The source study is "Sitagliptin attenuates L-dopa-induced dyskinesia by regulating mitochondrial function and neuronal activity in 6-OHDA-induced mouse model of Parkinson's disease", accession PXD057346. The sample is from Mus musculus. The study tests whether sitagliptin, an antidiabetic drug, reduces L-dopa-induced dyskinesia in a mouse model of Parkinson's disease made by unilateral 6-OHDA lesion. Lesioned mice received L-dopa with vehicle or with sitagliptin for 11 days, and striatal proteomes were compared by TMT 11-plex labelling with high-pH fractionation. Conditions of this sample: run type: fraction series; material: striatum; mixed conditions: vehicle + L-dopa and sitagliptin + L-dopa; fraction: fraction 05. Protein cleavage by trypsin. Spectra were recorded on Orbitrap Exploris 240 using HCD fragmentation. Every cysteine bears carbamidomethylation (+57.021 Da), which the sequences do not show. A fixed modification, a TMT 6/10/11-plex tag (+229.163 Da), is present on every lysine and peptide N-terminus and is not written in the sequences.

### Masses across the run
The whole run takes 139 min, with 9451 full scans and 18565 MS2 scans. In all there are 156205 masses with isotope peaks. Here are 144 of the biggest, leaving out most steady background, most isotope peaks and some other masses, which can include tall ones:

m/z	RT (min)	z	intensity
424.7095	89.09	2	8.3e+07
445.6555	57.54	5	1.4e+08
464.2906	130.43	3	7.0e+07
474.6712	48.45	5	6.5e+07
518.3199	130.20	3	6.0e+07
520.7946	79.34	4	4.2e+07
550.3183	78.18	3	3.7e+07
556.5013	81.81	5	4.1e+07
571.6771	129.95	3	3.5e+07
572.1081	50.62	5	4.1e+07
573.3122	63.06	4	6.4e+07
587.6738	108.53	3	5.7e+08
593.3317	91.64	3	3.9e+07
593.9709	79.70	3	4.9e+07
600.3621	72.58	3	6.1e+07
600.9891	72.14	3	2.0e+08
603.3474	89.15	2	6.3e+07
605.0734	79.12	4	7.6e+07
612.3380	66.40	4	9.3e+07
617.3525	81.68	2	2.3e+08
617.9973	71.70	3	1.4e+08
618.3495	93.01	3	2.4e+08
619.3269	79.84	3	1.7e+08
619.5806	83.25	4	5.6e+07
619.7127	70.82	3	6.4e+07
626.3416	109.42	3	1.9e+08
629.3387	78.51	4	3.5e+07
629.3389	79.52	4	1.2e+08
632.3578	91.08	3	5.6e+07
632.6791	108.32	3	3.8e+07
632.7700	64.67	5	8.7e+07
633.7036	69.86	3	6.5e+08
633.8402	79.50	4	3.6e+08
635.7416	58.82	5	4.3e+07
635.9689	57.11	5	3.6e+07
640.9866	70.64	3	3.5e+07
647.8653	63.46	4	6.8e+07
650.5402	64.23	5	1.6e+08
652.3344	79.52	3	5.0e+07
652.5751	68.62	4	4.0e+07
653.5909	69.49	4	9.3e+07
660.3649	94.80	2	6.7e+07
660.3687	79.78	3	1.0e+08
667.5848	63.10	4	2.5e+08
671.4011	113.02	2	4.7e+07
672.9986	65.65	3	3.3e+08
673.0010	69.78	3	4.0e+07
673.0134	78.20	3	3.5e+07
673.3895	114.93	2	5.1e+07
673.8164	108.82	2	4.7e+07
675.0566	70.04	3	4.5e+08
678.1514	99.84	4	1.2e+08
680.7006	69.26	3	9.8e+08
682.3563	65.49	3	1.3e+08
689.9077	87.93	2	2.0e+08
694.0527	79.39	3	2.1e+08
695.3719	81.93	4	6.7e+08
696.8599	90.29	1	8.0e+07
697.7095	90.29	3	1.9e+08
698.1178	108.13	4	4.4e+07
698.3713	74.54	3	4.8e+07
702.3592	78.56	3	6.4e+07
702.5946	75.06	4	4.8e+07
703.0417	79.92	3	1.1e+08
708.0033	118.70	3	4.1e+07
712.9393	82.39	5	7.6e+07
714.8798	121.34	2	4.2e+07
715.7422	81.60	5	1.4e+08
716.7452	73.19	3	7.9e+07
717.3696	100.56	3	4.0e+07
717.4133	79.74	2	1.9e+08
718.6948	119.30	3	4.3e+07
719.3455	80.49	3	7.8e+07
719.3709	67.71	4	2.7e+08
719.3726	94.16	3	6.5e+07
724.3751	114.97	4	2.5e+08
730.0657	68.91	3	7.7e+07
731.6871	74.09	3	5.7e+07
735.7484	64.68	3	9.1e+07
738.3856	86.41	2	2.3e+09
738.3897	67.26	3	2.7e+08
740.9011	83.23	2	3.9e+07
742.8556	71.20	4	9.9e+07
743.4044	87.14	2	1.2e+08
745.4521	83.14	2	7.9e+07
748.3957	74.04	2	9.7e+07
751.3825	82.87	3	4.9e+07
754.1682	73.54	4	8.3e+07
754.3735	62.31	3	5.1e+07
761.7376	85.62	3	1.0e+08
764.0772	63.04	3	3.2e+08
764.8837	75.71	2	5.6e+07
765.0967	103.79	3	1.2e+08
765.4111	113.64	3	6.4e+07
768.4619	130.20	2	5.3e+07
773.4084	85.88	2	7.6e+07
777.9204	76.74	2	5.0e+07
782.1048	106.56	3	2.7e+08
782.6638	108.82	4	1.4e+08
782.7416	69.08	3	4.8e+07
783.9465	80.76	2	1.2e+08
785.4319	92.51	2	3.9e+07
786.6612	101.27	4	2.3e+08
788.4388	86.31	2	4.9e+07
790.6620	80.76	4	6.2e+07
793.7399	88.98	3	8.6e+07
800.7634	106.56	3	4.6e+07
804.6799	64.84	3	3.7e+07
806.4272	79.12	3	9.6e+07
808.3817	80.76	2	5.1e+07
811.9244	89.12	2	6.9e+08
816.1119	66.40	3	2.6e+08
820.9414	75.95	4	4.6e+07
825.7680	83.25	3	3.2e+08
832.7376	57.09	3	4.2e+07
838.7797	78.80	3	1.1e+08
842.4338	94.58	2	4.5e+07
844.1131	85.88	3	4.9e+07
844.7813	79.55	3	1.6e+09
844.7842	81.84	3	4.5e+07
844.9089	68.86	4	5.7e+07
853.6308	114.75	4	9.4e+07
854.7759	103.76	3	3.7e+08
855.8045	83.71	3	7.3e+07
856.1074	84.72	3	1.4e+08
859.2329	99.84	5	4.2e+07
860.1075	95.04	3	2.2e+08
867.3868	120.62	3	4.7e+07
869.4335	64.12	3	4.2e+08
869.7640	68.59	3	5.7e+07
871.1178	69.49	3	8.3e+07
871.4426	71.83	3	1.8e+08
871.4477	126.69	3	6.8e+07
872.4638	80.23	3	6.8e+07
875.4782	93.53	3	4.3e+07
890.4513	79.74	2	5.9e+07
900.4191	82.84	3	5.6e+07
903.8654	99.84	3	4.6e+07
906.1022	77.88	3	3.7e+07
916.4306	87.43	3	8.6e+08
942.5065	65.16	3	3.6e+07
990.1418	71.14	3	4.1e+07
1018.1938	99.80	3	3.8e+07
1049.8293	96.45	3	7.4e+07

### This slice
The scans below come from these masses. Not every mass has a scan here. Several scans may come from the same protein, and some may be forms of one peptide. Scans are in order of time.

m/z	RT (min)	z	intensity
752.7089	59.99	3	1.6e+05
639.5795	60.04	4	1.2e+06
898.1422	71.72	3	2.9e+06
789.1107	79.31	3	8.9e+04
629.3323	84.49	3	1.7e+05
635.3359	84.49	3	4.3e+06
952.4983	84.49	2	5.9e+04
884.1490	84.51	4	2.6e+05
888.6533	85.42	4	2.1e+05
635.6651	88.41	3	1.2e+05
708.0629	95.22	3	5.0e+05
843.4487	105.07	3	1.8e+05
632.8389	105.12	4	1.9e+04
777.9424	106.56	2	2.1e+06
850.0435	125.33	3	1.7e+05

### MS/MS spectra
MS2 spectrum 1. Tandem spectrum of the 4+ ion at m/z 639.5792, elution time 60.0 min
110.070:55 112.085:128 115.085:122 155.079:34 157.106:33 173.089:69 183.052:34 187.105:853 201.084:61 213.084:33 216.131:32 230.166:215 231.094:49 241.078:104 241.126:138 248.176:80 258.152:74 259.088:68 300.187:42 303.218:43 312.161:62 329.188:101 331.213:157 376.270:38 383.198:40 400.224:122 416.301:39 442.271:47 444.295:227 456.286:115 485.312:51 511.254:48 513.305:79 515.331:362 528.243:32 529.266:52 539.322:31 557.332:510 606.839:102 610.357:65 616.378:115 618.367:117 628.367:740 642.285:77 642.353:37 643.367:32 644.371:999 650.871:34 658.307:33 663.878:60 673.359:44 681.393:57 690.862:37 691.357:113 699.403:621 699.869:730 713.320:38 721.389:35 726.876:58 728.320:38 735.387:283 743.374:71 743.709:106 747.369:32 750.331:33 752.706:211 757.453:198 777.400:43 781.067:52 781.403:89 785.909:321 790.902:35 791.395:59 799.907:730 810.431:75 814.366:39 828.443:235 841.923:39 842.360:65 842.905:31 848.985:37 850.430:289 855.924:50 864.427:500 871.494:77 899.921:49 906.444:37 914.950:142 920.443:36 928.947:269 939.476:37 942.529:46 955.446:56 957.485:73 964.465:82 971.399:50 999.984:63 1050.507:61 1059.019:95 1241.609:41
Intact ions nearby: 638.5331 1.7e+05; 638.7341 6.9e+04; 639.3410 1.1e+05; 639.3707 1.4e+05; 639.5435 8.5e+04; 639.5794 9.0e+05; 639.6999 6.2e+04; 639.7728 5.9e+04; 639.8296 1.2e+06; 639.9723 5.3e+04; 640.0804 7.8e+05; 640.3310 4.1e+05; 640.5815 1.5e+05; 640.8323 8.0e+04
Putative IDs:
#1 TLAEINANRADAEEEAATRIPA, probability 99%
Source protein: Cytoplasmic dynein 1 intermediate chain 2 (Dync1i2, O88487)
Interpreted peaks: imm R-NH3 112.085 | int(AT-H2O) 155.079 | int(AT) 173.089 | y2 187.105 | int(AE) 201.084 | tag ion 230.166 | int(EE-CO) 231.094 | int(EE-H2O) 241.078 | int(TR) 258.152 | int(EE) 259.088 | y3 300.187 | a1 303.218 | int(ATR) 329.188 | b1 331.213 | int(AATR) 400.224 | a2 416.301 | int(ATRI) 442.271 | b2 444.295 | y4 456.286 | b3 515.331 | y5-H2O 539.322 | y5 557.332 | b9 2+ 606.839 | y6-H2O 610.357 | a4 616.378 | y6 628.367 | b10 2+ 642.353 | b4 644.371 | y7-H2O 681.393 | b11-H2O 2+ 690.862 | b11-NH3 2+ 691.357 | y7 699.403 | b11 2+ 699.869 | b12-NH3 2+ 726.876 | b12 2+ 735.387 | b19 3+ 752.706 | b5 757.453 | b13-H2O 2+ 790.902 | b13-NH3 2+ 791.395 | b13 2+ 799.907 | y8-H2O 810.431 | y8 828.443 | y16 2+ 842.905 | b14 2+ 864.427 | b6 871.494 | y17 2+ 899.921 | b15 2+ 928.947 | y9-H2O 939.476 | b7 942.529 | y9 957.485 | b16 2+ 964.465 | b17 2+ 999.984 | b18 2+ 1050.507

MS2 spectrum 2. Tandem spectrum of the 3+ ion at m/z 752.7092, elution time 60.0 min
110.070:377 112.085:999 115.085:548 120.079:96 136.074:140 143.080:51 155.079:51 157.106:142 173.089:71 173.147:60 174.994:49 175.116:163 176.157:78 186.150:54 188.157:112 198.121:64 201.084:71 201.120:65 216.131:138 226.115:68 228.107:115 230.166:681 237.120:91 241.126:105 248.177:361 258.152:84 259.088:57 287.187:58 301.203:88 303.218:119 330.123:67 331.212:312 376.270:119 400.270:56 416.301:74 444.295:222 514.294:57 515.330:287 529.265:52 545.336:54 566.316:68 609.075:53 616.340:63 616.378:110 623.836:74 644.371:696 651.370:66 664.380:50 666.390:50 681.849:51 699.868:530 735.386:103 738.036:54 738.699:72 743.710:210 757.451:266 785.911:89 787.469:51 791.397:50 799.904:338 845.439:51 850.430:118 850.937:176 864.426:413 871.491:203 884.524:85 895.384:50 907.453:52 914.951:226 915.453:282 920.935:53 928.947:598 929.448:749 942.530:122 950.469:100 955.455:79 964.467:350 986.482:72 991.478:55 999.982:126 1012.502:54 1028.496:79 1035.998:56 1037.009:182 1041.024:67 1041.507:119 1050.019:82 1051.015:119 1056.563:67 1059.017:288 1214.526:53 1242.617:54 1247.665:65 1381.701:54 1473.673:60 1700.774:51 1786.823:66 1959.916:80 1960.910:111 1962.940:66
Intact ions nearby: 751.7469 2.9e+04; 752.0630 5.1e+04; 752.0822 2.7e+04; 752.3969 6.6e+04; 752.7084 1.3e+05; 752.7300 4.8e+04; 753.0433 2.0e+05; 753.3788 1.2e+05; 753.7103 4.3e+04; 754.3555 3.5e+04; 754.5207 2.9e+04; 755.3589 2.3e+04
Relative to scan 1, the neutral mass is about 299.18 Da lighter. Shared peaks include scan 1's b7, b11 2+, b12 2+, b13 2+, b14 2+, b15 2+, b16 2+ and b17 2+. Moved by the same mass: scan 1's y5 to 258.152 (y2 here), y8 to 529.265 (y5 here).
Putative IDs:
#1 TLAEINANRADAEEEAAT(-h2o)R, probability 90%
Source protein: Cytoplasmic dynein 1 intermediate chain 2 (Dync1i2, O88487)
Interpreted peaks: imm R-NH3 112.085 | y1-H2O 157.106 | y1 175.116 | int(AAT(-h2o)) 226.115 | tag ion 230.166 | y2-NH3 241.126 | y2 258.152 | a1 303.218 | int(AEE) 330.123 | b1 331.212 | a2 416.301 | b2 444.295 | b3 515.330 | y5 529.265 | a4 616.378 | b4 644.371 | b11 2+ 699.868 | b12 2+ 735.386 | b5 757.451 | b13-NH3 2+ 791.397 | b13 2+ 799.904 | b14 2+ 864.426 | b6 871.491 | b15 2+ 928.947 | b15 2+ 13C 929.448 | b7 942.530 | b16-H2O 2+ 955.455 | b16 2+ 964.467 | b17-NH3 2+ 991.478 | b17 2+ 999.982 | b18 2+ 1041.507 | b8 1056.563 | b11-NH3 1381.701

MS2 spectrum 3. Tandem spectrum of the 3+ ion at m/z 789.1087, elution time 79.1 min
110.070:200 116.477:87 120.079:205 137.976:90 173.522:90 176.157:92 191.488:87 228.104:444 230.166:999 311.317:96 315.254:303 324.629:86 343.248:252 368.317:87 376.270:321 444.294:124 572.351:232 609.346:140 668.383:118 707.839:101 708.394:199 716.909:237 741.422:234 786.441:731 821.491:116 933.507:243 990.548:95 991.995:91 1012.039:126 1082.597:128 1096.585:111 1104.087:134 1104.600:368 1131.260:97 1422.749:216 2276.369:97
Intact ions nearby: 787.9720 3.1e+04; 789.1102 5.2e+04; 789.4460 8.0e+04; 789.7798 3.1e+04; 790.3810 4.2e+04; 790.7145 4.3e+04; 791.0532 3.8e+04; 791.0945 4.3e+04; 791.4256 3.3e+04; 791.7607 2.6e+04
Putative IDs:
#1 ITQVDFPPREIVTYTK, probability 99%
Source protein: Cytoplasmic dynein 1 intermediate chain 2 (Dync1i2, O88487)
Interpreted peaks: imm F 120.079 | tag ion 230.166 | a1 315.254 | b1 343.248 | y1 376.270 | b2 444.294 | b3 572.351 | y9 2+ 668.383 | y10-NH3 2+ 708.394 | y10 2+ 716.909 | y4 741.422 | b5 786.441 | b6 933.507 | y15 2+ 1012.039

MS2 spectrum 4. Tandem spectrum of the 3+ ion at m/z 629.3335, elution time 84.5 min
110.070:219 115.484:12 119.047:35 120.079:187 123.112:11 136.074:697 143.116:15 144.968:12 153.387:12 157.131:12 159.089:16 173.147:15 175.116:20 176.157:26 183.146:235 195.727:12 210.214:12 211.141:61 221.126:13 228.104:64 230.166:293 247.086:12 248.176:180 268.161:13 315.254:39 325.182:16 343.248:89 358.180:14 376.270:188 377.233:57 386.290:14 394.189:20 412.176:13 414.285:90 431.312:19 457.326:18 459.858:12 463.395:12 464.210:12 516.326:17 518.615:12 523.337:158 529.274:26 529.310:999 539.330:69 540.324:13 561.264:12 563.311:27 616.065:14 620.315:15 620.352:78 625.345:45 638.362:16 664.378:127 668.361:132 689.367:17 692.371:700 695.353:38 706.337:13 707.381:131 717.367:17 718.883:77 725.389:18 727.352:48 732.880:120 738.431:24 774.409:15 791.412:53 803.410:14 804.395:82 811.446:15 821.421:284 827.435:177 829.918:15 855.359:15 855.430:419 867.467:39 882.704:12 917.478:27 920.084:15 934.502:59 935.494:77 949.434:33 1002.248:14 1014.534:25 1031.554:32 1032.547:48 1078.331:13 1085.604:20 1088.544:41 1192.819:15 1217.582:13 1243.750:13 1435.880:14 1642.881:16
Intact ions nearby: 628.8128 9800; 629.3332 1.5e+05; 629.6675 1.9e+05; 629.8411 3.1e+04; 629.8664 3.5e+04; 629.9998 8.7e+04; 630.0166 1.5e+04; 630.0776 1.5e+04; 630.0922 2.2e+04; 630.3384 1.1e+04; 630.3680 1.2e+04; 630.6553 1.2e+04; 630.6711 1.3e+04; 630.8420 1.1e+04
Putative IDs: unidentified

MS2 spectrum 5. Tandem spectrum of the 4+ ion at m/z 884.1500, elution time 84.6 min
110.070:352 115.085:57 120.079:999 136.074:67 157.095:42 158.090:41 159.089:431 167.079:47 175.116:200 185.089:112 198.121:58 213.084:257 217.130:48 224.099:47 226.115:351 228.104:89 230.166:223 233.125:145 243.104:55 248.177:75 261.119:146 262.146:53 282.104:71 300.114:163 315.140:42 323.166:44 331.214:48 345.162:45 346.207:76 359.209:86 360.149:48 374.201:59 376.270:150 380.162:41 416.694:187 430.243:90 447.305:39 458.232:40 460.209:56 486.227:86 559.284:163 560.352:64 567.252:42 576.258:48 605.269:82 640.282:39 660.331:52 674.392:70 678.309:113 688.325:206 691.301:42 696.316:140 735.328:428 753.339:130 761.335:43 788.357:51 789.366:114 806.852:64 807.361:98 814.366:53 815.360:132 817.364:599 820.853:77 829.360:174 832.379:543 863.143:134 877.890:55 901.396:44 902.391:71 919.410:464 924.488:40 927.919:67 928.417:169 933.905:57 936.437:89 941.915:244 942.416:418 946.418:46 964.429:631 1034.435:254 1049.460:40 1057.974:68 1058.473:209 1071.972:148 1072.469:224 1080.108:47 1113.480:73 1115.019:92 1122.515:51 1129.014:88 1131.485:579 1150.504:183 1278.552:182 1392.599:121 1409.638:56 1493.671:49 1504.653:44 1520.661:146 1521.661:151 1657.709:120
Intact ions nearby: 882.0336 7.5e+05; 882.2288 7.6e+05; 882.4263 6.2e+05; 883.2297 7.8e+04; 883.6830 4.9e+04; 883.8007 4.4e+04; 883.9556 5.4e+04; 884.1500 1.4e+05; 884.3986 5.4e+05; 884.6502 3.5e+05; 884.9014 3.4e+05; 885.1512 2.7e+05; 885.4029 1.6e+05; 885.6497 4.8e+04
Putative IDs:
#1 EAEEEFWQNQHPQPYIFPDSPGGTS(-h2o)FER, probability 40%
#2 EAEEEFWQNQHPQPYIFPDSPGGT(-h2o)SFER, probability 35%
#3 EAEEEFWQNQHPQPYIFPDSPGGTSFE(-h2o)R, probability 10%
Source protein: NADH dehydrogenase [ubiquinone] 1 beta subcomplex subunit 9 (Ndufb9, Q9CQJ8)
Interpreted peaks (top candidate): imm H 110.070 | imm F 120.079 | imm Y 136.074 | int(SP-CO) 157.095 | y1-NH3 158.090 | imm W 159.089 | int(SP-H2O) 167.079 | y1 175.116 | int(SP) 185.089 | int(PD) 213.084 | y3 2+ 226.115 | tag ion 230.166 | int(PY-CO) 233.125 | int(QN) 243.104 | int(PY) 261.119 | int(PDS-H2O) 282.104 | int(PDS) 300.114 | int(WQ) 315.140 | int(PQP) 323.166 | a1 331.214 | b1 359.209 | int(FPD) 360.149 | int(PYI) 374.201 | int(NQH) 380.162 | y8 2+ 416.694 | b2 430.243 | y9 2+ 460.209 | int(PQPY) 486.227 | b3 559.284 | a4 660.331 | y6 678.309 | b4 688.325 | y13 2+ 696.316 | y7 735.328 | a5 789.366 | y8-H2O 814.366 | y8-NH3 815.360 | b5 817.364 | b11-NH3 2+ 820.853 | b11 2+ 829.360 | y8 832.379 | b12 2+ 877.890 | y9-H2O 901.396 | y9-NH3 902.391 | y9 919.410 | a6 936.437 | b13 2+ 941.915 | b13 2+ 13C 942.416 | b6-H2O 946.418 | b6 964.429 | y10 1034.435 | b15 2+ 1071.972 | b15 2+ 13C 1072.469 | y11-H2O 1113.480 | a7 1122.515 | y11 1131.485 | b7 1150.504 | y12 1278.552 | b9 1392.599 | b10 1520.661 | b10 13C 1521.661 | b11 1657.709

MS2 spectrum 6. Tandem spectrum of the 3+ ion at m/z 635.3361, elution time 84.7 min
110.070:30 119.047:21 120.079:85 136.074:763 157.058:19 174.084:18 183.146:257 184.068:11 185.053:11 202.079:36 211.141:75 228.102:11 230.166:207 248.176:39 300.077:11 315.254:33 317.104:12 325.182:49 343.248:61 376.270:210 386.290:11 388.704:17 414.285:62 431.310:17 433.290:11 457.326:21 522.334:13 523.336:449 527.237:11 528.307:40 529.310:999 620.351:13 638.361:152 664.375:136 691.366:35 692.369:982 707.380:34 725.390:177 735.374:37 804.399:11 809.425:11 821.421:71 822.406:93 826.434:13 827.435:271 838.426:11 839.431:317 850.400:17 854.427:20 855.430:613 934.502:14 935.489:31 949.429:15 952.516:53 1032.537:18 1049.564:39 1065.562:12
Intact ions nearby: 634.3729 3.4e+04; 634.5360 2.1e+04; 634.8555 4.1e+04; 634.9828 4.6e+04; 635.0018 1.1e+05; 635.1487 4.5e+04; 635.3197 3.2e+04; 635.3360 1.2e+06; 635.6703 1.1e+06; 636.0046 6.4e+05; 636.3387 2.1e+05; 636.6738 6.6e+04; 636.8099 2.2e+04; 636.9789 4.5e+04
Putative IDs:
#1 LADYYPINSDFK, probability 99%
Source protein: Electrogenic sodium bicarbonate cotransporter 1 (Slc4a4, O88343)
Interpreted peaks: imm F 120.079 | imm Y 136.074 | int(NS-CO) 174.084 | int(PI-CO) 183.146 | int(NS-H2O) 184.068 | int(NS) 202.079 | int(PI) 211.141 | tag ion 230.166 | a1 315.254 | int(NSD) 317.104 | int(PIN) 325.182 | b1 343.248 | y1 376.270 | a2 386.290 | b2 414.285 | y2 523.336 | int(PINSD) 527.237 | b3 529.310 | y3-H2O 620.351 | y3 638.361 | a4 664.375 | b4 692.369 | y4-H2O 707.380 | y4 725.390 | y5-H2O 821.421 | y5-NH3 822.406 | a5 827.435 | y5 839.431 | b5 855.430 | y6-H2O 934.502 | y6-NH3 935.489 | y6 952.516 | y7-NH3 1032.537 | y7 1049.564 | b7 1065.562

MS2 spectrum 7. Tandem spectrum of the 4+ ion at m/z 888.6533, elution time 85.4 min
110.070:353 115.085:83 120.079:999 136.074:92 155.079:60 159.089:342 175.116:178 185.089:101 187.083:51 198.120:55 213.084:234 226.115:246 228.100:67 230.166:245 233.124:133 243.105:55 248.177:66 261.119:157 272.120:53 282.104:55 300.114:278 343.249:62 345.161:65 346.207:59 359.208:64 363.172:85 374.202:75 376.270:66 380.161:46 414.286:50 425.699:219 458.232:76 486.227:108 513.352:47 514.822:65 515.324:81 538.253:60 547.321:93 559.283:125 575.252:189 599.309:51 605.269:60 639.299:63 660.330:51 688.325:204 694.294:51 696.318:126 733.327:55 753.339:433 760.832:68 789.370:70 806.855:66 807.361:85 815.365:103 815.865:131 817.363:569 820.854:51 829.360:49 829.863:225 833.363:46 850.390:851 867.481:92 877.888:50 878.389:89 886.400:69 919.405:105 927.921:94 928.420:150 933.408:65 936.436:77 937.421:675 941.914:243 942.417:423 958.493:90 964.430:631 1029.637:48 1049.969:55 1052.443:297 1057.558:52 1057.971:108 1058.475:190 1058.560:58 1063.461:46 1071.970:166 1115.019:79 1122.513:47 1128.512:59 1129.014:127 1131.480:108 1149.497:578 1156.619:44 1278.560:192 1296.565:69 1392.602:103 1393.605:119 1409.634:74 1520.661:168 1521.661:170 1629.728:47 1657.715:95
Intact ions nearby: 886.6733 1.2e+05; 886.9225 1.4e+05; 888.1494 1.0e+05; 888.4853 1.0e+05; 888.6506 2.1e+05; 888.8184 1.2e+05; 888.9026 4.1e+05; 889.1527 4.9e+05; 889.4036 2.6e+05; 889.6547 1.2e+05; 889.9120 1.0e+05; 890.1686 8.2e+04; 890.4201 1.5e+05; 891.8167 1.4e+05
Putative IDs:
#1 EAEEEFWQNQHPQPYIFPDSPGGTSFER, probability 99%
Source protein: NADH dehydrogenase [ubiquinone] 1 beta subcomplex subunit 9 (Ndufb9, Q9CQJ8)
Interpreted peaks: imm H 110.070 | imm F 120.079 | imm Y 136.074 | int(PG) 155.079 | imm W 159.089 | y1 175.116 | int(SP) 185.089 | int(PD) 213.084 | y3 2+ 226.115 | tag ion 230.166 | int(QN) 243.105 | y4-NH3 2+ 261.119 | int(PDS-H2O) 282.104 | int(PDS) 300.114 | b1 359.208 | int(QHP) 363.172 | int(PYI) 374.202 | int(NQH) 380.161 | y8 2+ 425.699 | int(PQPY) 486.227 | y4 538.253 | b3 559.283 | y11 2+ 575.252 | int(PQPYI) 599.309 | y5 639.299 | a4 660.330 | b4 688.325 | y6 696.318 | y7 753.339 | a5 789.370 | b5 817.363 | b11-NH3 2+ 820.854 | b11 2+ 829.360 | y8-NH3 833.363 | y8 850.390 | b12 2+ 877.888 | b12 2+ 13C 878.389 | y9-H2O 919.405 | b13-NH3 2+ 933.408 | a6 936.436 | y9 937.421 | b13 2+ 941.914 | b13 2+ 13C 942.417 | b6 964.430 | y10 1052.443 | b15-NH3 2+ 1063.461 | b15 2+ 1071.970 | b16 2+ 1128.512 | b16 2+ 13C 1129.014 | y11-H2O 1131.480 | y11 1149.497 | b8 1278.560 | y12 1296.565 | b9 1392.602 | b9 13C 1393.605 | y13 1409.634 | b10 1520.661 | b10 13C 1521.661 | a11 1629.728 | b11 1657.715

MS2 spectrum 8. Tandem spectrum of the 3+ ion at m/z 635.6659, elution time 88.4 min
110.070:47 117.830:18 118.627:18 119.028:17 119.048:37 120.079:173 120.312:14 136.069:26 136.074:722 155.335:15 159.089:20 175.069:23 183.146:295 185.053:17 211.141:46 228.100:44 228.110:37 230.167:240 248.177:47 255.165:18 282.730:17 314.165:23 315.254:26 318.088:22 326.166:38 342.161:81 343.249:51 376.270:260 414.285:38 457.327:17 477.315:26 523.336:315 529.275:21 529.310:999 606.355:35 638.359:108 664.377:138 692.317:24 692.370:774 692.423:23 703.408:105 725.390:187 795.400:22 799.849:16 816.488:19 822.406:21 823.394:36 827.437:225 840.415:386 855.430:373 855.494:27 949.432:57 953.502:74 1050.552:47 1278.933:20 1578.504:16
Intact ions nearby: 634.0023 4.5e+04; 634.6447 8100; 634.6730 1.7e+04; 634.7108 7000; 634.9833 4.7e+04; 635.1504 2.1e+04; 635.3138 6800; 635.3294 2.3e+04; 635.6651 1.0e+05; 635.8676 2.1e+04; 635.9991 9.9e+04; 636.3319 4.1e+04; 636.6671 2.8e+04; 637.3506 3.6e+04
Against scan 6, the neutral mass is about 0.99 Da heavier. Shared peaks include scan 6's b2, b3, b4, b5, y1, y2, y3 and y4. Shifted by that mass: that scan's y5 to 840.415, y6 to 953.502, y7 to 1050.552.
Putative IDs:
#1 LADYYPIN(deam)SDFK, probability 99%
Source protein: Electrogenic sodium bicarbonate cotransporter 1 (Slc4a4, O88343)
Interpreted peaks: imm F 120.079 | imm Y 136.074 | int(PI-CO) 183.146 | int(PI) 211.141 | tag ion 230.167 | a1 315.254 | int(N(deam)SD) 318.088 | int(PIN(deam)) 326.166 | b1 343.249 | y1 376.270 | b2 414.285 | y2 523.336 | b3 529.310 | y3 638.359 | a4 664.377 | b4 692.370 | y4 725.390 | y5-H2O 822.406 | y5-NH3 823.394 | a5 827.437 | y5 840.415 | b5 855.430 | y6 953.502 | y7 1050.552

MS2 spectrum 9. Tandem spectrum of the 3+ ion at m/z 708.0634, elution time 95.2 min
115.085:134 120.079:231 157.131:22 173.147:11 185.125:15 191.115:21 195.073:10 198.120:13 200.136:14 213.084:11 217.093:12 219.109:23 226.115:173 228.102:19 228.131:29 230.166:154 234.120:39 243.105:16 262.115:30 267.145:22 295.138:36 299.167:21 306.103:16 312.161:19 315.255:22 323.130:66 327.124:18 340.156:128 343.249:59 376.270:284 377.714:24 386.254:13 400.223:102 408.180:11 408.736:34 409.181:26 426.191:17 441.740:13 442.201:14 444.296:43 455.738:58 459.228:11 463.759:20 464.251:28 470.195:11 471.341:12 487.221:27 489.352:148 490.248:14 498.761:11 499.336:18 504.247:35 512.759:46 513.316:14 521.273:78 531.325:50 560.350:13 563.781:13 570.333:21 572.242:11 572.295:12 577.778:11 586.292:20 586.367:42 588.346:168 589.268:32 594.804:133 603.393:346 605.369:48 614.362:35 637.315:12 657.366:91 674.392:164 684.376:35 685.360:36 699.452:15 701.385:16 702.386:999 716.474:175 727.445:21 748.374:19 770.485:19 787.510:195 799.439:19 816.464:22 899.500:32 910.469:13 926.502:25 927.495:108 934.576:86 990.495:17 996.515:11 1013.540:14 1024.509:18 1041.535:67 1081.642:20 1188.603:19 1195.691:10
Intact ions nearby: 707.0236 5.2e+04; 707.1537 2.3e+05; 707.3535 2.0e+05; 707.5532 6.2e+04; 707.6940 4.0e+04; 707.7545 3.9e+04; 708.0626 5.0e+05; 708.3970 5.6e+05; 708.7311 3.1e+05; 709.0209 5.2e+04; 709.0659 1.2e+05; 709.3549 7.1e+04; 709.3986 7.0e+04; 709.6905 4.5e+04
Putative IDs:
#1 ITSGNPQNFFAINIK, probability 99%
Source protein: Protocadherin Fat 3 (Fat3, Q8BNA6)
Interpreted peaks: imm F 120.079 | int(AI-CO) 157.131 | int(AI) 185.125 | int(FA-CO) 191.115 | int(PQ-CO) 198.120 | int(IN-CO) 200.136 | int(FA) 219.109 | int(PQ) 226.115 | int(IN) 228.131 | tag ion 230.166 | int(NF-CO) 234.120 | int(QN) 243.105 | int(NF) 262.115 | int(FF-CO) 267.145 | int(FF) 295.138 | int(AIN) 299.167 | a1 315.255 | int(NPQ) 340.156 | b1 343.249 | y1 376.270 | int(NFF) 409.181 | b2 444.296 | y2-H2O 471.341 | int(PQNF) 487.221 | y2 489.352 | b3-H2O 513.316 | b3 531.325 | a4 560.350 | b4-H2O 570.333 | y3-NH3 586.367 | b4 588.346 | y3 603.393 | a5 674.392 | b5-H2O 684.376 | b5-NH3 685.360 | y4-NH3 699.452 | b5 702.386 | y4 716.474 | y5-NH3 770.485 | y5 787.510 | b6 799.439 | a7 899.500 | b7-NH3 910.469 | b7 927.495 | y6 934.576 | a8 1013.540 | b8-NH3 1024.509 | b8 1041.535 | y7 1081.642 | b9 1188.603 | y8 1195.691

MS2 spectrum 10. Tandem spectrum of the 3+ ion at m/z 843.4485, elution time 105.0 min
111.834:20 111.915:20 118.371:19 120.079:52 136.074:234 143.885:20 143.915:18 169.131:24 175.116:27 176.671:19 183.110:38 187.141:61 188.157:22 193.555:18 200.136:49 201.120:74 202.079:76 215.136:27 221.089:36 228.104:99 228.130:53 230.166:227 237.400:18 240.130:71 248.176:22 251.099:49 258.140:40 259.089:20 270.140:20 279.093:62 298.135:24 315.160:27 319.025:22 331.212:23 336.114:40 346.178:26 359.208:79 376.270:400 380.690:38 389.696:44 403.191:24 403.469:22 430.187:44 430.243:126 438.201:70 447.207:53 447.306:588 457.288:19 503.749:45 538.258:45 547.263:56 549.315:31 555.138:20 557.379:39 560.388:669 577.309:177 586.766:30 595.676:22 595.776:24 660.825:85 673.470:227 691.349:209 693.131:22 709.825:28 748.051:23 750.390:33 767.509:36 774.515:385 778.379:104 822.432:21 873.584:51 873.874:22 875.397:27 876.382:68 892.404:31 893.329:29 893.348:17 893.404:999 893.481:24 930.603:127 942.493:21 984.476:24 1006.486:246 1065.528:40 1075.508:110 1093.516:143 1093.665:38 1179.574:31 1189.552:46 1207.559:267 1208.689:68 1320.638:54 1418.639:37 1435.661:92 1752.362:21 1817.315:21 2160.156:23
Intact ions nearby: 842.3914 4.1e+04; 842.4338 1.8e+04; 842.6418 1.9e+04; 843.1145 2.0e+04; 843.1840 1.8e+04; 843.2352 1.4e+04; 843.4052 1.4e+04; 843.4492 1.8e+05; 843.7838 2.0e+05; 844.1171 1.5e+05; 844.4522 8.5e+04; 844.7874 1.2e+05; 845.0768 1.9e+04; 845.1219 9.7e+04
Putative IDs:
#1 EAFNSDLSNIDYGVTILAK, probability 99%
Source protein: Protocadherin Fat 3 (Fat3, Q8BNA6)
Interpreted peaks: imm F 120.079 | imm Y 136.074 | int(LS-H2O) 183.110 | int(TI-CO) 187.141 | int(NI-CO) 200.136 | int(LS) 201.120 | int(NS) 202.079 | int(TI) 215.136 | int(YG) 221.089 | int(NI) 228.130 | tag ion 230.166 | int(GVT-H2O) 240.130 | int(DY-CO) 251.099 | int(GVT) 258.140 | int(DY) 279.093 | int(LSN) 315.160 | a1 331.212 | int(DYG) 336.114 | b1 359.208 | y1 376.270 | int(NSDL) 430.187 | b2 430.243 | y2 447.306 | y7-NH3 2+ 457.288 | a3 549.315 | y3 560.388 | b3 577.309 | y4 673.470 | b4 691.349 | a5 750.390 | y5 774.515 | b5 778.379 | y6 873.584 | b6-H2O 875.397 | b6-NH3 876.382 | b6 893.404 | y7 930.603 | b7 1006.486 | a8 1065.528 | b8-H2O 1075.508 | b8 1093.516 | y8 1093.665 | b9-H2O 1189.552 | b9 1207.559 | y9 1208.689 | b10 1320.638 | b11-NH3 1418.639 | b11 1435.661

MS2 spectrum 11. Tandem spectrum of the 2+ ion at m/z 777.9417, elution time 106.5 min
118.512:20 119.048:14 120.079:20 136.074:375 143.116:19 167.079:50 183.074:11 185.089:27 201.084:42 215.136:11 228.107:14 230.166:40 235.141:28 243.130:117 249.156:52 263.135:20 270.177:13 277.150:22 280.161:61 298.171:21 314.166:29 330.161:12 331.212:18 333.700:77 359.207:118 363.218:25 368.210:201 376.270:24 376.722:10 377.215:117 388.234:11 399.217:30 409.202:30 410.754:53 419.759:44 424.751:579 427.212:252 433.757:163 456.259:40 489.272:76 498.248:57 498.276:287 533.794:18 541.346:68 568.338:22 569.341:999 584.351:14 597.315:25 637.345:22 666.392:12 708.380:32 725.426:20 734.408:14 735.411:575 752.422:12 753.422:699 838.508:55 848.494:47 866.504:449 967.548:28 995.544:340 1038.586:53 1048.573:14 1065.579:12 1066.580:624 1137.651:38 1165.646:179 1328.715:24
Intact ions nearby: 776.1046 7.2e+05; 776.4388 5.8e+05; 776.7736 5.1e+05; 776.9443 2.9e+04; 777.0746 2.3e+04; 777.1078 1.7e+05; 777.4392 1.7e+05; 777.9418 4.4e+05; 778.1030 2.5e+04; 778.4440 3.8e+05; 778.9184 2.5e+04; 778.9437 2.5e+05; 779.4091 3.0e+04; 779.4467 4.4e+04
Putative IDs: unassigned

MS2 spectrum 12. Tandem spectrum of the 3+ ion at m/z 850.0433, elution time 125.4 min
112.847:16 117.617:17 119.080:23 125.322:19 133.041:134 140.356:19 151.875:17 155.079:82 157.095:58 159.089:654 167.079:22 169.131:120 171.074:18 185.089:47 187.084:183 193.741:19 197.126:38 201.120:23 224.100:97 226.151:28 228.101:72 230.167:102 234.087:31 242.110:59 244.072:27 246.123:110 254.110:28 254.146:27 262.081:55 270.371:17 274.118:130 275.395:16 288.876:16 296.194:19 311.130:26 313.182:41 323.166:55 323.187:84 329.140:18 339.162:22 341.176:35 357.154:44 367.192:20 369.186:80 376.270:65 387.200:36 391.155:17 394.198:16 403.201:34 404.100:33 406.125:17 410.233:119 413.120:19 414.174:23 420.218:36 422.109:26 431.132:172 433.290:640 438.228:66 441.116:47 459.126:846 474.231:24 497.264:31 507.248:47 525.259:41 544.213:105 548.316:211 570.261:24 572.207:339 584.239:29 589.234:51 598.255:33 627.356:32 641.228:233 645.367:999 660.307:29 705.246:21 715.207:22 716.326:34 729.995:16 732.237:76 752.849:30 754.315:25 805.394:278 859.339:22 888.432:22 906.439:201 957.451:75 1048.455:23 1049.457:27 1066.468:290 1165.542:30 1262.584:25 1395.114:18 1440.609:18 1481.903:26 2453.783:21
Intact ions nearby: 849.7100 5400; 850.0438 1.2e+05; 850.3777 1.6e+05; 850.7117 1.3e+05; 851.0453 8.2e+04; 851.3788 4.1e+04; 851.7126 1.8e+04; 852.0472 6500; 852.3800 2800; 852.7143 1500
Putative IDs: no confident match

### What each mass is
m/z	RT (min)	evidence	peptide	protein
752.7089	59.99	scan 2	TLAEINANRADAEEEAAT(-h2o)R	Dync1i2
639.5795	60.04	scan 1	TLAEINANRADAEEEAATRIPA	Dync1i2
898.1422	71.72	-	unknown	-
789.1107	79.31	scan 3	ITQVDFPPREIVTYTK	Dync1i2
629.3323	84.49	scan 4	unknown	-
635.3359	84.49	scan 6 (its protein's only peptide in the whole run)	LADYYPINSDFK	Slc4a4 (rests on one peptide)
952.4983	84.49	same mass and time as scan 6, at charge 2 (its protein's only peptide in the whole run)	LADYYPINSDFK	Slc4a4 (rests on one peptide)
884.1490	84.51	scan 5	EAEEEFWQNQHPQPYIFPDSPGGTS(-h2o)FER (site uncertain)	Ndufb9
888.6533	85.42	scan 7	EAEEEFWQNQHPQPYIFPDSPGGTSFER	Ndufb9
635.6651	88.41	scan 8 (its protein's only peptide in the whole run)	LADYYPIN(deam)SDFK	Slc4a4 (rests on one peptide)
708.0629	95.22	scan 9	ITSGNPQNFFAINIK	Fat3
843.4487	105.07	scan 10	EAFNSDLSNIDYGVTILAK	Fat3
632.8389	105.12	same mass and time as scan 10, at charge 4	EAFNSDLSNIDYGVTILAK	Fat3
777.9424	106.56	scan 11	unknown	-
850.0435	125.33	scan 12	unknown	-

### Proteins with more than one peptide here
- Scans 1, 2 and 3: 3 peptides of Cytoplasmic dynein 1 intermediate chain 2 (Dync1i2, O88487). These scans cover residues 117-132 and 591-612 of its 612 residues.
- Scans 9 and 10: 2 peptides of Protocadherin Fat 3 (Fat3, Q8BNA6). These scans cover residues 1186-1200 and 2142-2160 of its 4555 residues.